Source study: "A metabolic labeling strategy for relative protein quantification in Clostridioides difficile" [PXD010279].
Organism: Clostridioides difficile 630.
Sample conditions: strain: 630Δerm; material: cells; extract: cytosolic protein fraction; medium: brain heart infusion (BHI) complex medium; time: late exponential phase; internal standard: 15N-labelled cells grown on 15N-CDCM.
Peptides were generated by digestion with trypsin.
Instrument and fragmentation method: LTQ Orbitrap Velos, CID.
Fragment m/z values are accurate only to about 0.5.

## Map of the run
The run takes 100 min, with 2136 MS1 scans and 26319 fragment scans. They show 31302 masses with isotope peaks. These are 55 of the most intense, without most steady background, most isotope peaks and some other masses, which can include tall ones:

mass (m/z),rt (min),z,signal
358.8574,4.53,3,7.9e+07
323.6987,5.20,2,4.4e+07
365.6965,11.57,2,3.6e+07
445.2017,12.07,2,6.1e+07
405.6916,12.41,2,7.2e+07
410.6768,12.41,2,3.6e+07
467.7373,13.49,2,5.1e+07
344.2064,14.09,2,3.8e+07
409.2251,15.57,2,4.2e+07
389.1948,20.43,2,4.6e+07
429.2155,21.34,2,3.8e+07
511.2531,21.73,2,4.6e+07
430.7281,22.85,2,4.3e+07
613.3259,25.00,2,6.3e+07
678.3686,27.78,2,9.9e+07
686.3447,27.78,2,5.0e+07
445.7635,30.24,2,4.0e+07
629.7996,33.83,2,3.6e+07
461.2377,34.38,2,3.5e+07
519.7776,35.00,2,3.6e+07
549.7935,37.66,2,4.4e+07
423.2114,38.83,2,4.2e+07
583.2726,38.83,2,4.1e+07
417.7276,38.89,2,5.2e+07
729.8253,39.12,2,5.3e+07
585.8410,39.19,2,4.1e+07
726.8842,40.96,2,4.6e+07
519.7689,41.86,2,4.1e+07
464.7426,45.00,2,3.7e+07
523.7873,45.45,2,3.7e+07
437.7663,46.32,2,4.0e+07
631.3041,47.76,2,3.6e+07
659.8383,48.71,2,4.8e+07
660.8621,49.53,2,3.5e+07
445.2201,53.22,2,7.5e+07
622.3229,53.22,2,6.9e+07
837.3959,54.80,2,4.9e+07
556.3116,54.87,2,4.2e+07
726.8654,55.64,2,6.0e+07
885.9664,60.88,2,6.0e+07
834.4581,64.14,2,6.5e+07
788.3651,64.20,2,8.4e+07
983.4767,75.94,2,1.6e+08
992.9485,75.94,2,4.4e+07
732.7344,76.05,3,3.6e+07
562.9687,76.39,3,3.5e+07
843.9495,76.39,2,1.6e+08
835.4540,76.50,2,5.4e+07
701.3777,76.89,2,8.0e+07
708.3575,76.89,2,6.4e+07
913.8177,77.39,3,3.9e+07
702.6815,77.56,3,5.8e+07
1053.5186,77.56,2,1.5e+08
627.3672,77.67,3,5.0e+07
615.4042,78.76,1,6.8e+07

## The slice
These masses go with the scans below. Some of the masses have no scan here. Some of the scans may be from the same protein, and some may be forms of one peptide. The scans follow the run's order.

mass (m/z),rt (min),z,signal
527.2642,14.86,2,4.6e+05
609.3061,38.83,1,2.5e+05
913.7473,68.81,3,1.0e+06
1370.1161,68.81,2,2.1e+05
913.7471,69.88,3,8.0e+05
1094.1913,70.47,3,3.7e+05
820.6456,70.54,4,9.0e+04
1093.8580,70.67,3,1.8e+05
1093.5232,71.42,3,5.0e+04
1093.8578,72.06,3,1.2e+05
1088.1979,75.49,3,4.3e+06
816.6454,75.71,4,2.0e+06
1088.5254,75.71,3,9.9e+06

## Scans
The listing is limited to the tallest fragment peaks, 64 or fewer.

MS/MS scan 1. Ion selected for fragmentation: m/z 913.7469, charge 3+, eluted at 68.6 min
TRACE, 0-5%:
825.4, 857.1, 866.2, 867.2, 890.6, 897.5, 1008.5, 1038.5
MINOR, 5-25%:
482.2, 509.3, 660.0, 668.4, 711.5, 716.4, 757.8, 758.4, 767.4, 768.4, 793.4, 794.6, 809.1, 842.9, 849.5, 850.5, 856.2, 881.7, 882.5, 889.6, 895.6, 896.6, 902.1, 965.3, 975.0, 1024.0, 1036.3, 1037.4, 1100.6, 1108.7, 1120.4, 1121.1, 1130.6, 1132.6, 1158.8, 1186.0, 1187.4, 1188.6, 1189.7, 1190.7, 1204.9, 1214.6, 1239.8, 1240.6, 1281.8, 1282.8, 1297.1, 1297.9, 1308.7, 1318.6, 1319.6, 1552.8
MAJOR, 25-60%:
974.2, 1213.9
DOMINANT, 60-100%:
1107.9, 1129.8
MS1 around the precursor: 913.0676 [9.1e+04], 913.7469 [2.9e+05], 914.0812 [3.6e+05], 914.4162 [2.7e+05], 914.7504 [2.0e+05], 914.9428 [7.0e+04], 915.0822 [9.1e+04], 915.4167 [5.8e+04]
Plausible peptides:
  VDVPAPDVNTN[Deamidated]GQIMSWM[Oxidation]VDEYNK 85%
  VDVPAPDVNTNGQ[Deamidated]IMSWM[Oxidation]VDEYNK 5%
Assignments for the first candidate:
668.4  y(5)
767.4  y(6) +V
1100.6  y(8) +WM[Oxidation]
1187.4  y(9) +S
1318.6  y(10) +M
660.0  y(10)^2+
716.4  y(11)^2+ +I
809.1  y(13)^2+ +GQ
974.2  y(16)^2+ +NTN[Deamidated]
1129.8  y(19)^2+ +PDV
1213.9  y(21)^2+ +PA
482.2  b(5)
793.4  b(8) +PDV
1008.5  b(10) +NT
1308.7  b(13) +N[Deamidated]GQ
711.5  b(14)^2+ +I
1552.8  b(15) +M
1158.8  b(21)^2+
1297.1  b(23)^2+ +YN
794.6  b(8) M+1
1188.6  y(9) M+1
1319.6  y(10) M+1

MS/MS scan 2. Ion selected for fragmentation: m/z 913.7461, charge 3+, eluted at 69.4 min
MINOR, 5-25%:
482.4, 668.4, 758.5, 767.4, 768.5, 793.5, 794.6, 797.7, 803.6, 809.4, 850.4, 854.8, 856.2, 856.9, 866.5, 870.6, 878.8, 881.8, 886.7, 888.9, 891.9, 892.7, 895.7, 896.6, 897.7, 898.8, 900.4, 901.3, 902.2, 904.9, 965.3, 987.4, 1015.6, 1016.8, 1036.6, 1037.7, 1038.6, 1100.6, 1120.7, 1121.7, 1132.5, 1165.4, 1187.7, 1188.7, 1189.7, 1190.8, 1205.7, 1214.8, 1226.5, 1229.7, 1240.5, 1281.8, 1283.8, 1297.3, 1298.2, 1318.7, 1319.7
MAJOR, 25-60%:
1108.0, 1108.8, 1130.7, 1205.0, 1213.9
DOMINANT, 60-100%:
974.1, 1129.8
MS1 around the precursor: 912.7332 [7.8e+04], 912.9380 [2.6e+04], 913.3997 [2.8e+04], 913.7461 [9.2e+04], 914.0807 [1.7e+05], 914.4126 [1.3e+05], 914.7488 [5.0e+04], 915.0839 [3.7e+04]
The same precursor as scan 1. Recurring here: that scan's y(5), y(6), y(8), y(9), y(10), y(16)^2+, y(19)^2+ and y(21)^2+.
Plausible peptides:
  VDVPAPDVNTN[Deamidated]GQIMSWM[Oxidation]VDEYNK 60%
  VDVPAPDVNTNGQ[Deamidated]IMSWM[Oxidation]VDEYNK 15%
Assignments for the first candidate:
668.4  y(5)
767.4  y(6) +V
1100.6  y(8) +WM[Oxidation]
1187.7  y(9) +S
1318.7  y(10) +M
866.5  y(14)^2+
974.1  y(16)^2+ +NT
1129.8  y(19)^2+ +PDV
1165.4  y(20)^2+ +A
1213.9  y(21)^2+ +P
482.4  b(5)
793.5  b(8) +PDV
987.4  b(18)^2+
1036.6  b(19)^2+ +V
1240.5  b(22)^2+ +DEY
1297.3  b(23)^2+ +N
1188.7  y(9) M+1
1319.7  y(10) M+1

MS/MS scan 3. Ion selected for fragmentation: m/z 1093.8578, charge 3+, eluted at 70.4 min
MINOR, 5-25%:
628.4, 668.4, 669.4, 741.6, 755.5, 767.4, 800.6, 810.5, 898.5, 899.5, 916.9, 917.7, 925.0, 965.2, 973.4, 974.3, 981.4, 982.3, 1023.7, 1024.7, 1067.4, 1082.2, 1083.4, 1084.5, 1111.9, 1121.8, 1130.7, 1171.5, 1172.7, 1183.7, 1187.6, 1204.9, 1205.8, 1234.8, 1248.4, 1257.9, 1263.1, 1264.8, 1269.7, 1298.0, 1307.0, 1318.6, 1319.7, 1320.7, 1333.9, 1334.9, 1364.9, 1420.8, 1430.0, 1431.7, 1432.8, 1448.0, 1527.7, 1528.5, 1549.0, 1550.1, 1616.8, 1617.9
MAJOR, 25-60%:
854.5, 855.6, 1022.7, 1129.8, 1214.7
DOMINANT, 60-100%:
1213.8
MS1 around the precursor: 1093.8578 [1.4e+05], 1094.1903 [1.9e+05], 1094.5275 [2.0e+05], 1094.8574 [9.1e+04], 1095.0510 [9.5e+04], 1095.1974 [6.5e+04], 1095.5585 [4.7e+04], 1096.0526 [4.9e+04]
Compared with scan 1, the neutral mass is about 540.33 Da heavier. The peaks in common include scan 1's y(5), y(6), y(10), y(16)^2+, y(19)^2+ and y(21)^2+. Shifted by that mass: that scan's b(5) to 1022.7 (b(10) here), b(8) to 1333.9 (b(13) here), b(10) to 1549.0 (b(15) here).
Plausible peptides:
  LIGEKVDVPAPDVNTN[Deamidated]GQIM[Oxidation]SWMVDEYNK 85%
Assignments:
668.4  y(5)
767.4  y(6) +V
898.5  y(7) +M
1084.5  y(8) +W
1171.5  y(9) +S
1318.6  y(10) +M[Oxidation]
1431.7  y(11) +I
1616.8  y(13) +GQ
916.9  y(15)^2+ +TN[Deamidated]
974.3  y(16)^2+ +N
1129.8  y(19)^2+ +PDV
1213.8  y(21)^2+ +PA
1263.1  y(22)^2+ +V
1527.7  y(27)^2+
755.5  b(7)
854.5  b(8) +V
1022.7  b(10) +PA
1234.8  b(12) +PD
1333.9  b(13) +V
1448.0  b(14) +N
1549.0  b(15) +T
925.0  b(18)^2+ +N[Deamidated]GQ
1307.0  b(24)^2+
965.2  y(16)-H2O^2+
1248.4  b(23)-H2O^2+
669.4  y(5) M+1
855.6  b(8) M+1
899.5  y(7) M+1
1172.7  y(9) M+1
1319.7  y(10) M+1
1334.9  b(13) M+1
1432.8  y(11) M+1
1550.1  b(15) M+1
1617.9  y(13) M+1

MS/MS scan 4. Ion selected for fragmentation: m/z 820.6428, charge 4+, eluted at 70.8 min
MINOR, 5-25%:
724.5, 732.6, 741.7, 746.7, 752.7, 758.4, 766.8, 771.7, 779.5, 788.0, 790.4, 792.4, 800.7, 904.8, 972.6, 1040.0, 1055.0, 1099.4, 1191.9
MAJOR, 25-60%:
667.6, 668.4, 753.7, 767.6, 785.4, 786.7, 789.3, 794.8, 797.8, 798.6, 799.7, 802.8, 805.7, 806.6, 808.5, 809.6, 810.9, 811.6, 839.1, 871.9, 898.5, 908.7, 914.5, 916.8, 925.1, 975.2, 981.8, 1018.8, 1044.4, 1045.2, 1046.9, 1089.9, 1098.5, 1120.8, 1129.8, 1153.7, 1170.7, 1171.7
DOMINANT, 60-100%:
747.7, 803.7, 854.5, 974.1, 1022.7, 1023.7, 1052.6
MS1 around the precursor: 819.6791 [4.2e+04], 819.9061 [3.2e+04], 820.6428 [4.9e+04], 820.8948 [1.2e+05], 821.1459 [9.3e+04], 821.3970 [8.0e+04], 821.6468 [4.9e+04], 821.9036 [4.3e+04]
The same neutral mass as scan 3, at another charge and at about the same time. Shared peaks include scan 3's b(8), b(10), b(18)^2+, y(5), y(6), y(7), y(16)^2+ and y(19)^2+.
Plausible peptides:
  LIGEKVDVPAPDVNTN[Deamidated]GQIM[Oxidation]SWMVDEYNK 85%
  LIGEKVDVPAPDVN[Deamidated]TNGQIM[Oxidation]SWMVDEYNK 5%
Assignments for the first candidate:
668.4  y(5)
767.6  y(6) +V
898.5  y(7) +M
974.1  y(16)^2+
1023.7  y(17)^2+ +V
1129.8  y(19)^2+ +PD
854.5  b(8)
1022.7  b(10) +PA
667.6  b(13)^2+ +PDV
724.5  b(14)^2+ +N
925.1  b(18)^2+
981.8  b(19)^2+ +I
1191.9  b(22)^2+ +M[Oxidation]SW

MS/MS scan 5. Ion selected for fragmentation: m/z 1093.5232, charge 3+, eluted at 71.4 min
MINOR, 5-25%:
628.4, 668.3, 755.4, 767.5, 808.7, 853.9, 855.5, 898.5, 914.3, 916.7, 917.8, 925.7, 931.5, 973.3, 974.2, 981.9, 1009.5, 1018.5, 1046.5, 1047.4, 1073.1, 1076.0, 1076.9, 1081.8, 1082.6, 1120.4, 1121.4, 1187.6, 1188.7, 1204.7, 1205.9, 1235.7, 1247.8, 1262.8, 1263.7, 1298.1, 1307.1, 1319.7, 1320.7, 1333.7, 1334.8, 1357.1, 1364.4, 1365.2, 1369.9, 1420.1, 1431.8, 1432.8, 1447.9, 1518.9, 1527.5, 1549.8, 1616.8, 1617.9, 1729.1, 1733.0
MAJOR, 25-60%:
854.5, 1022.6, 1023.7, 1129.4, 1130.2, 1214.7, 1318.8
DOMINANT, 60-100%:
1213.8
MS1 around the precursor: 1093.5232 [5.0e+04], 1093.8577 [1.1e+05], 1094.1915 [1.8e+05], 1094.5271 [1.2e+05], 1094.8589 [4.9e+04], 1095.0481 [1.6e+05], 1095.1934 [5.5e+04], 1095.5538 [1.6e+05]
Compared with scan 4, the neutral mass is about 0.99 Da lighter. Recurring here: scan 4's b(8), b(10), y(5), y(6) and y(19)^2+.
Plausible peptides:
  LIGEKVDVPAPDVNTNGQIMSWM[Oxidation]VDEYNK 98%
Assignments:
668.3  y(5)
767.5  y(6) +V
914.3  y(7) +M[Oxidation]
1187.6  y(9) +SW
1431.8  y(11) +IM
1616.8  y(13) +GQ
916.7  y(15)^2+ +TN
1129.4  y(19)^2+
1262.8  y(22)^2+ +VPA
1369.9  y(24)^2+ +VD
1018.5  y(27)^3+ +GEK
755.4  b(7)
854.5  b(8) +V
1022.6  b(10) +PA
1333.7  b(13) +PDV
1447.9  b(14) +N
1046.5  b(20)^2+
1247.8  b(23)-H2O^2+
855.5  b(8) M+1
1023.7  b(10) M+1
1188.7  y(9) M+1
1334.8  b(13) M+1
1432.8  y(11) M+1
1617.9  y(13) M+1

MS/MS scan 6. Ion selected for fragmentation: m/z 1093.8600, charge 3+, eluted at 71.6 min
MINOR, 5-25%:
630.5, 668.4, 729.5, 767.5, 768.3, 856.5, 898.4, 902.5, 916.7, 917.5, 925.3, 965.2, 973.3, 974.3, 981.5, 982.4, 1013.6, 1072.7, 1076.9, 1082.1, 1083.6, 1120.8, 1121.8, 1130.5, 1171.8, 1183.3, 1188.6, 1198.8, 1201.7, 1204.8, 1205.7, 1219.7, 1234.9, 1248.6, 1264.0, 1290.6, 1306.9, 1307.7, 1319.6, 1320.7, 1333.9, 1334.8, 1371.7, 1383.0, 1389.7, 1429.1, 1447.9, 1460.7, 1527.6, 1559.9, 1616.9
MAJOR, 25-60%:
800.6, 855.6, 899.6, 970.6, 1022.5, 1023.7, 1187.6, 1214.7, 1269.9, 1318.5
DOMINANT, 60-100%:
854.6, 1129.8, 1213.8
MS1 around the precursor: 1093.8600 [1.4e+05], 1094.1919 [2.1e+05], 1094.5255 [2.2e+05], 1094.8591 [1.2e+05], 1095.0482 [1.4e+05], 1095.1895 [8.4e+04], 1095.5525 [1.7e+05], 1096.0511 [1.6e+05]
Plausible peptides:
  LIGEKVDVPAPDVNTN[Deamidated]GQIM[Oxidation]SWMVDEYNK 45%
  LIGEKVDVPAPDVNTN[Deamidated]GQIMSWM[Oxidation]VDEYNK 40%
Assignments for the first candidate:
668.4  y(5)
767.5  y(6) +V
898.4  y(7) +M
1171.8  y(9) +SW
1318.5  y(10) +M[Oxidation]
1559.9  y(12) +QI
1616.9  y(13) +G
1129.8  y(19)^2+
1213.8  y(21)^2+ +PA
1527.6  y(27)^2+
854.6  b(8)
1022.5  b(10) +PA
1234.9  b(12) +PD
1333.9  b(13) +V
1447.9  b(14) +N
925.3  b(18)^2+
981.5  b(19)^2+ +I
1306.9  b(24)^2+
1429.1  b(26)^2+ +DE
855.6  b(8) M+1
1319.6  y(10) M+1
1334.8  b(13) M+1

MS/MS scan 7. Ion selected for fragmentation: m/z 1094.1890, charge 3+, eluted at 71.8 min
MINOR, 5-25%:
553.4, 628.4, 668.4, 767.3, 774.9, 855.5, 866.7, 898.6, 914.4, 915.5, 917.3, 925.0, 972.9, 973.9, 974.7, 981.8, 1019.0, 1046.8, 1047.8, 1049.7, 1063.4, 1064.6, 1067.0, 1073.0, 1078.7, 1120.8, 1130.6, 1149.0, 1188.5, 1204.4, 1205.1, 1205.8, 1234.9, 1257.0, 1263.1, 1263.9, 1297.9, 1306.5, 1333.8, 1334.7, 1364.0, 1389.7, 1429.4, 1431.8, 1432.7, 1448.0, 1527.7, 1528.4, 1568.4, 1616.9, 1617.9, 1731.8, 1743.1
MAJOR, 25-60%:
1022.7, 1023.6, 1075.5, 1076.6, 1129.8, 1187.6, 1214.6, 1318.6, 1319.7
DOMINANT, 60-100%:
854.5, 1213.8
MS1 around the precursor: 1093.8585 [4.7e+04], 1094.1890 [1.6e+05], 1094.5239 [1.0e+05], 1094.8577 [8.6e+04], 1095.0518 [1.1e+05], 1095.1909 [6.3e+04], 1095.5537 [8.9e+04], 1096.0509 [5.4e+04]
Plausible peptides:
  LIGEKVDVPAPDVNTN[Deamidated]GQIMSWM[Oxidation]VDEYNK selected as M+1 85%
Assignments:
553.4  y(4)
668.4  y(5) +D
767.3  y(6) +V
914.4  y(7) +M[Oxidation]
1187.6  y(9) +SW
1318.6  y(10) +M
1431.8  y(11) +I
1616.9  y(13) +GQ
1731.8  y(14) +N[Deamidated]
866.7  y(14)^2+
917.3  y(15)^2+ +T
973.9  y(16)^2+ +N
1129.8  y(19)^2+ +PDV
1213.8  y(21)^2+ +PA
1263.1  y(22)^2+ +V
854.5  b(8)
1022.7  b(10) +PA
1234.9  b(12) +PD
1333.8  b(13) +V
774.9  b(15)^2+ +NT
925.0  b(18)^2+ +N[Deamidated]GQ
981.8  b(19)^2+ +I
1364.0  b(25)^2+
1297.9  b(24)-H2O^2+
855.5  b(8) M+1
1188.5  y(9) M+1
1319.7  y(10) M+1
1334.7  b(13) M+1
1432.7  y(11) M+1
1617.9  y(13) M+1

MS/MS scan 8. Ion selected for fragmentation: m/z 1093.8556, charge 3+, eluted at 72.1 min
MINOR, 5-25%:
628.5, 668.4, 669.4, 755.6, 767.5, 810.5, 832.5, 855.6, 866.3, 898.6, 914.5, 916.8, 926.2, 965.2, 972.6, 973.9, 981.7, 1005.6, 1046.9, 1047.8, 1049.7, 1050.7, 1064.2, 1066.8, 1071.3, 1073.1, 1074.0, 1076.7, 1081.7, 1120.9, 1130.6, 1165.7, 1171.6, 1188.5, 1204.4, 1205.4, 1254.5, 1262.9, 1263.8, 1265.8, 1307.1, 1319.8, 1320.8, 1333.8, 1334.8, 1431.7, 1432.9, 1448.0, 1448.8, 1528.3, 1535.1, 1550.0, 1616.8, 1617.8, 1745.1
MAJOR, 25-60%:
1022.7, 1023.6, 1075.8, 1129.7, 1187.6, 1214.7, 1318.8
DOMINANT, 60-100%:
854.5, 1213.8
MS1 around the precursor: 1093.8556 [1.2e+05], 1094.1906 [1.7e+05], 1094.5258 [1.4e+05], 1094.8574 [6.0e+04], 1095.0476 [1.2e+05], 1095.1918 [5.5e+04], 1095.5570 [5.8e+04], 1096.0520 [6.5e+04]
The same neutral mass as scan 4, in a different charge state. A modification may sit on another residue here, which would move the fragments between the two sites. Recurring here: scan 4's b(8), b(10), b(19)^2+, y(5), y(6), y(16)^2+ and y(19)^2+.
Plausible peptides:
  LIGEKVDVPAPDVNTN[Deamidated]GQIMSWM[Oxidation]VDEYNK 65%
  LIGEKVDVPAPDVNTN[Deamidated]GQIM[Oxidation]SWMVDEYNK 20%
  LIGEKVDVPAPDVN[Deamidated]TNGQIMSWM[Oxidation]VDEYNK 10%
Assignments for the first candidate:
668.4  y(5)
767.5  y(6) +V
914.5  y(7) +M[Oxidation]
1187.6  y(9) +SW
1318.8  y(10) +M
1431.7  y(11) +I
1616.8  y(13) +GQ
866.3  y(14)^2+ +N[Deamidated]
973.9  y(16)^2+ +NT
1129.7  y(19)^2+ +PDV
1213.8  y(21)^2+ +PA
755.6  b(7)
854.5  b(8) +V
1022.7  b(10) +PA
1333.8  b(13) +PDV
1448.0  b(14) +N
832.5  b(16)^2+ +TN[Deamidated]
981.7  b(19)^2+ +GQI
1005.6  b(10)-NH3
972.6  b(19)-H2O^2+
669.4  y(5) M+1
855.6  b(8) M+1
1188.5  y(9) M+1
1319.8  y(10) M+1
1334.8  b(13) M+1
1448.8  b(14) M+1
1617.8  y(13) M+1

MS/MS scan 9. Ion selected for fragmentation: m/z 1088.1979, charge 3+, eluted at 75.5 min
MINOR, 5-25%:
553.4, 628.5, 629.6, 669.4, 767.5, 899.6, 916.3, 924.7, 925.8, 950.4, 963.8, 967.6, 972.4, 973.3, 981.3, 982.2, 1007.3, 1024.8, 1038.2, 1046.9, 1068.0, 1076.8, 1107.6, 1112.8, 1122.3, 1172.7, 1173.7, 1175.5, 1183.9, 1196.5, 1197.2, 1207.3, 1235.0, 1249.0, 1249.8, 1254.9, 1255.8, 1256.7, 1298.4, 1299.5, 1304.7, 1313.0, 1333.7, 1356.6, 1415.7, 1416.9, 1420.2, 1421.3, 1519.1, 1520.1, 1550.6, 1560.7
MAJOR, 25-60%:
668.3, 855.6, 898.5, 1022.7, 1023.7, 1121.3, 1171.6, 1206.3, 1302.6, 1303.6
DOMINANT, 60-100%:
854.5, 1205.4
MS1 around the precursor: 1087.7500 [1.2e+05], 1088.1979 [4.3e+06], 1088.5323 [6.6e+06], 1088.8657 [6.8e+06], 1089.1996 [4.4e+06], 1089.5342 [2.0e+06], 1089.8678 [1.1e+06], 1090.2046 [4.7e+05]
Relative to scan 5, the neutral mass is about 15.98 Da lighter. Recurring here: that scan's b(8), b(10), b(13), b(20)^2+, y(5) and y(6). Shifted by that mass, divided by the ion's charge: that scan's y(7) to 898.5, y(9) to 1171.6, y(11) to 1415.7, y(19)^2+ to 1121.3, y(22)^2+ to 1254.9.
Plausible peptides:
  LIGEKVDVPAPDVNTNGQIMSWMVDEYNK 99%
Assignments:
553.4  y(4)
668.3  y(5) +D
767.5  y(6) +V
898.5  y(7) +M
1171.6  y(9) +SW
1302.6  y(10) +M
1415.7  y(11) +I
1121.3  y(19)^2+
1205.4  y(21)^2+ +PA
1254.9  y(22)^2+ +V
1519.1  y(27)^2+
854.5  b(8)
1022.7  b(10) +PA
1333.7  b(13) +PDV
924.7  b(18)^2+
981.3  b(19)^2+ +I
1046.9  b(20)^2+ +M
1249.0  b(23)^2+ +SWM
1298.4  b(24)^2+ +V
1420.2  b(26)^2+ +DE
669.4  y(5) M+1
855.6  b(8) M+1
899.6  y(7) M+1
1023.7  b(10) M+1
1172.7  y(9) M+1
1303.6  y(10) M+1
1416.9  y(11) M+1

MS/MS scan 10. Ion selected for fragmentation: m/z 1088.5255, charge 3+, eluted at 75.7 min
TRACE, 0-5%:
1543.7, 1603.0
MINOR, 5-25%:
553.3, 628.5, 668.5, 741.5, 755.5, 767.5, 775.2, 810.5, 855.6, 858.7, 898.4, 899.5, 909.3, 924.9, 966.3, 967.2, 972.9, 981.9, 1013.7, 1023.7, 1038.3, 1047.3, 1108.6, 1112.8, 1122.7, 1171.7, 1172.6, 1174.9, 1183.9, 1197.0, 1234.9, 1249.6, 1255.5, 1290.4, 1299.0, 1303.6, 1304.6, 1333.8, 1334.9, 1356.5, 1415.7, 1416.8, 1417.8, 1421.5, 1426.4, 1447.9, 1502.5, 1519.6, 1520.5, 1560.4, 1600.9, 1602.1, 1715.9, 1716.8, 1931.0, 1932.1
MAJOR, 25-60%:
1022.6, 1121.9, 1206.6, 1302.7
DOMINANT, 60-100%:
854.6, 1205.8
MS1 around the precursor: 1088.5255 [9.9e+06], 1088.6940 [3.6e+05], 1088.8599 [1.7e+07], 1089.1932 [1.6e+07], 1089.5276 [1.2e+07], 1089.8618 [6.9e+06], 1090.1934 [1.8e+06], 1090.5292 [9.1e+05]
Against scan 9, this peptide measures about 0.98 Da heavier. The peaks in common include that scan's y(4), y(5), y(6), y(7), y(9), y(10), y(11) and y(21)^2+.
Plausible peptides:
  LIGEKVDVPAPDVNTN[Deamidated]GQIMSWMVDEYNK 95%
Assignments:
553.3  y(4)
668.5  y(5) +D
767.5  y(6) +V
898.4  y(7) +M
1171.7  y(9) +SW
1302.7  y(10) +M
1415.7  y(11) +I
1543.7  y(12) +Q
1600.9  y(13) +G
1715.9  y(14) +N[Deamidated]
858.7  y(14)^2+
909.3  y(15)^2+ +T
1931.0  y(16) +N
966.3  y(16)^2+
1121.9  y(19)^2+ +PDV
1205.8  y(21)^2+ +PA
1255.5  y(22)^2+ +V
1426.4  y(25)^2+ +KVD
1519.6  y(27)^2+ +GE
755.5  b(7)
854.6  b(8) +V
1022.6  b(10) +PA
1234.9  b(12) +PD
1333.8  b(13) +V
1447.9  b(14) +N
775.2  b(15)^2+ +T
924.9  b(18)^2+ +N[Deamidated]GQ
981.9  b(19)^2+ +I
1047.3  b(20)^2+ +M
1183.9  b(22)^2+ +SW
1299.0  b(24)^2+ +MV
1356.5  b(25)^2+ +D
1502.5  b(27)^2+ +EY
1038.3  b(20)-H2O^2+
1174.9  b(22)-H2O^2+
855.6  b(8) M+1
899.5  y(7) M+1
1023.7  b(10) M+1
1172.6  y(9) M+1
1303.6  y(10) M+1
1334.9  b(13) M+1
1416.8  y(11) M+1
1716.8  y(14) M+1
1932.1  y(16) M+1

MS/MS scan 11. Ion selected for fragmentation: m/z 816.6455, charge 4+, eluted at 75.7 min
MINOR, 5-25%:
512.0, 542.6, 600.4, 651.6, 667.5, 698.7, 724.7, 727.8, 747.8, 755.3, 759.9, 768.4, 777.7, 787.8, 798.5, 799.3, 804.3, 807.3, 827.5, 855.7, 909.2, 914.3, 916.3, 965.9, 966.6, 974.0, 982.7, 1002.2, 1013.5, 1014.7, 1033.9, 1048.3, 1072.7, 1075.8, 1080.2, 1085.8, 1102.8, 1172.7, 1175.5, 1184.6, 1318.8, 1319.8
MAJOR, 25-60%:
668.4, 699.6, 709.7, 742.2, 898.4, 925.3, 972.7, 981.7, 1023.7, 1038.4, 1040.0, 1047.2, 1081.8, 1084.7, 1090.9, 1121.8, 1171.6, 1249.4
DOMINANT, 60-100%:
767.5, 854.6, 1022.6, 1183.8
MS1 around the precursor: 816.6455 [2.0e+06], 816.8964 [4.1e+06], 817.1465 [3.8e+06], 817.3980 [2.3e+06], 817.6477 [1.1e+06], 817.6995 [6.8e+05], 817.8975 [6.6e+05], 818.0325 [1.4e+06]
Same neutral mass as scan 10, at another charge and at about the same time. Recurring here: scan 10's b(20)^2+, b(22)^2+, y(5), y(6), y(7), y(9), y(15)^2+ and y(19)^2+.
Plausible peptides:
  LIGEKVDVPAPDVNTN[Deamidated]GQIMSWMVDEYNK 75%
  LIGEKVDVPAPDVN[Deamidated]TNGQIMSWMVDEYNK 15%
Assignments for the first candidate:
668.4  y(5)
767.5  y(6) +V
898.4  y(7) +M
1171.6  y(9) +SW
909.2  y(15)^2+
1121.8  y(19)^2+
854.6  b(8)
1022.6  b(10) +PA
512.0  b(10)^2+
667.5  b(13)^2+ +PDV
724.7  b(14)^2+ +N
925.3  b(18)^2+
981.7  b(19)^2+ +I
1047.2  b(20)^2+ +M
1090.9  b(21)^2+ +S
1183.8  b(22)^2+ +W
1249.4  b(23)^2+ +M
972.7  b(19)-H2O^2+
1081.8  b(21)-H2O^2+
768.4  y(6) M+1
855.7  b(8) M+1
1023.7  b(10) M+1
1172.7  y(9) M+1

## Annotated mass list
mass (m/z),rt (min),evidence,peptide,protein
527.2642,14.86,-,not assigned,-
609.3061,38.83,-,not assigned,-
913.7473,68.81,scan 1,VDVPAPDVNTN[Deamidated]GQIMSWM[Oxidation]VDEYNK (site uncertain),gluD
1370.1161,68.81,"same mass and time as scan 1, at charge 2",VDVPAPDVNTN[Deamidated]GQIMSWM[Oxidation]VDEYNK (site uncertain),gluD
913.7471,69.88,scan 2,VDVPAPDVNTN[Deamidated]GQIMSWM[Oxidation]VDEYNK (uncertain),"gluD, if the peptide is right"
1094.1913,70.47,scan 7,LIGEKVDVPAPDVNTN[Deamidated]GQIMSWM[Oxidation]VDEYNK selected as M+1,gluD
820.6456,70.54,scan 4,LIGEKVDVPAPDVNTN[Deamidated]GQIM[Oxidation]SWMVDEYNK (site uncertain),gluD
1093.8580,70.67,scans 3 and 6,LIGEKVDVPAPDVNTN[Deamidated]GQIM[Oxidation]SWMVDEYNK,gluD
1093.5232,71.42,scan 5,LIGEKVDVPAPDVNTNGQIMSWM[Oxidation]VDEYNK,gluD
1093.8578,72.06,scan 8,LIGEKVDVPAPDVNTN[Deamidated]GQIMSWM[Oxidation]VDEYNK (site uncertain),gluD
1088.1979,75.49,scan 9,LIGEKVDVPAPDVNTNGQIMSWMVDEYNK,gluD
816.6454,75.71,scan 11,LIGEKVDVPAPDVNTN[Deamidated]GQIMSWMVDEYNK (site uncertain),gluD
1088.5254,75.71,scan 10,LIGEKVDVPAPDVNTN[Deamidated]GQIMSWMVDEYNK,gluD

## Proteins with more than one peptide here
- Scans 1, 3, 4, 5, 6, 7, 8, 9, 10 and 11: 2 peptides of NAD-specific glutamate dehydrogenase (gluD, P27346). These scans cover residues 136-164 of its 421 residues. Scan 2 may belong here too.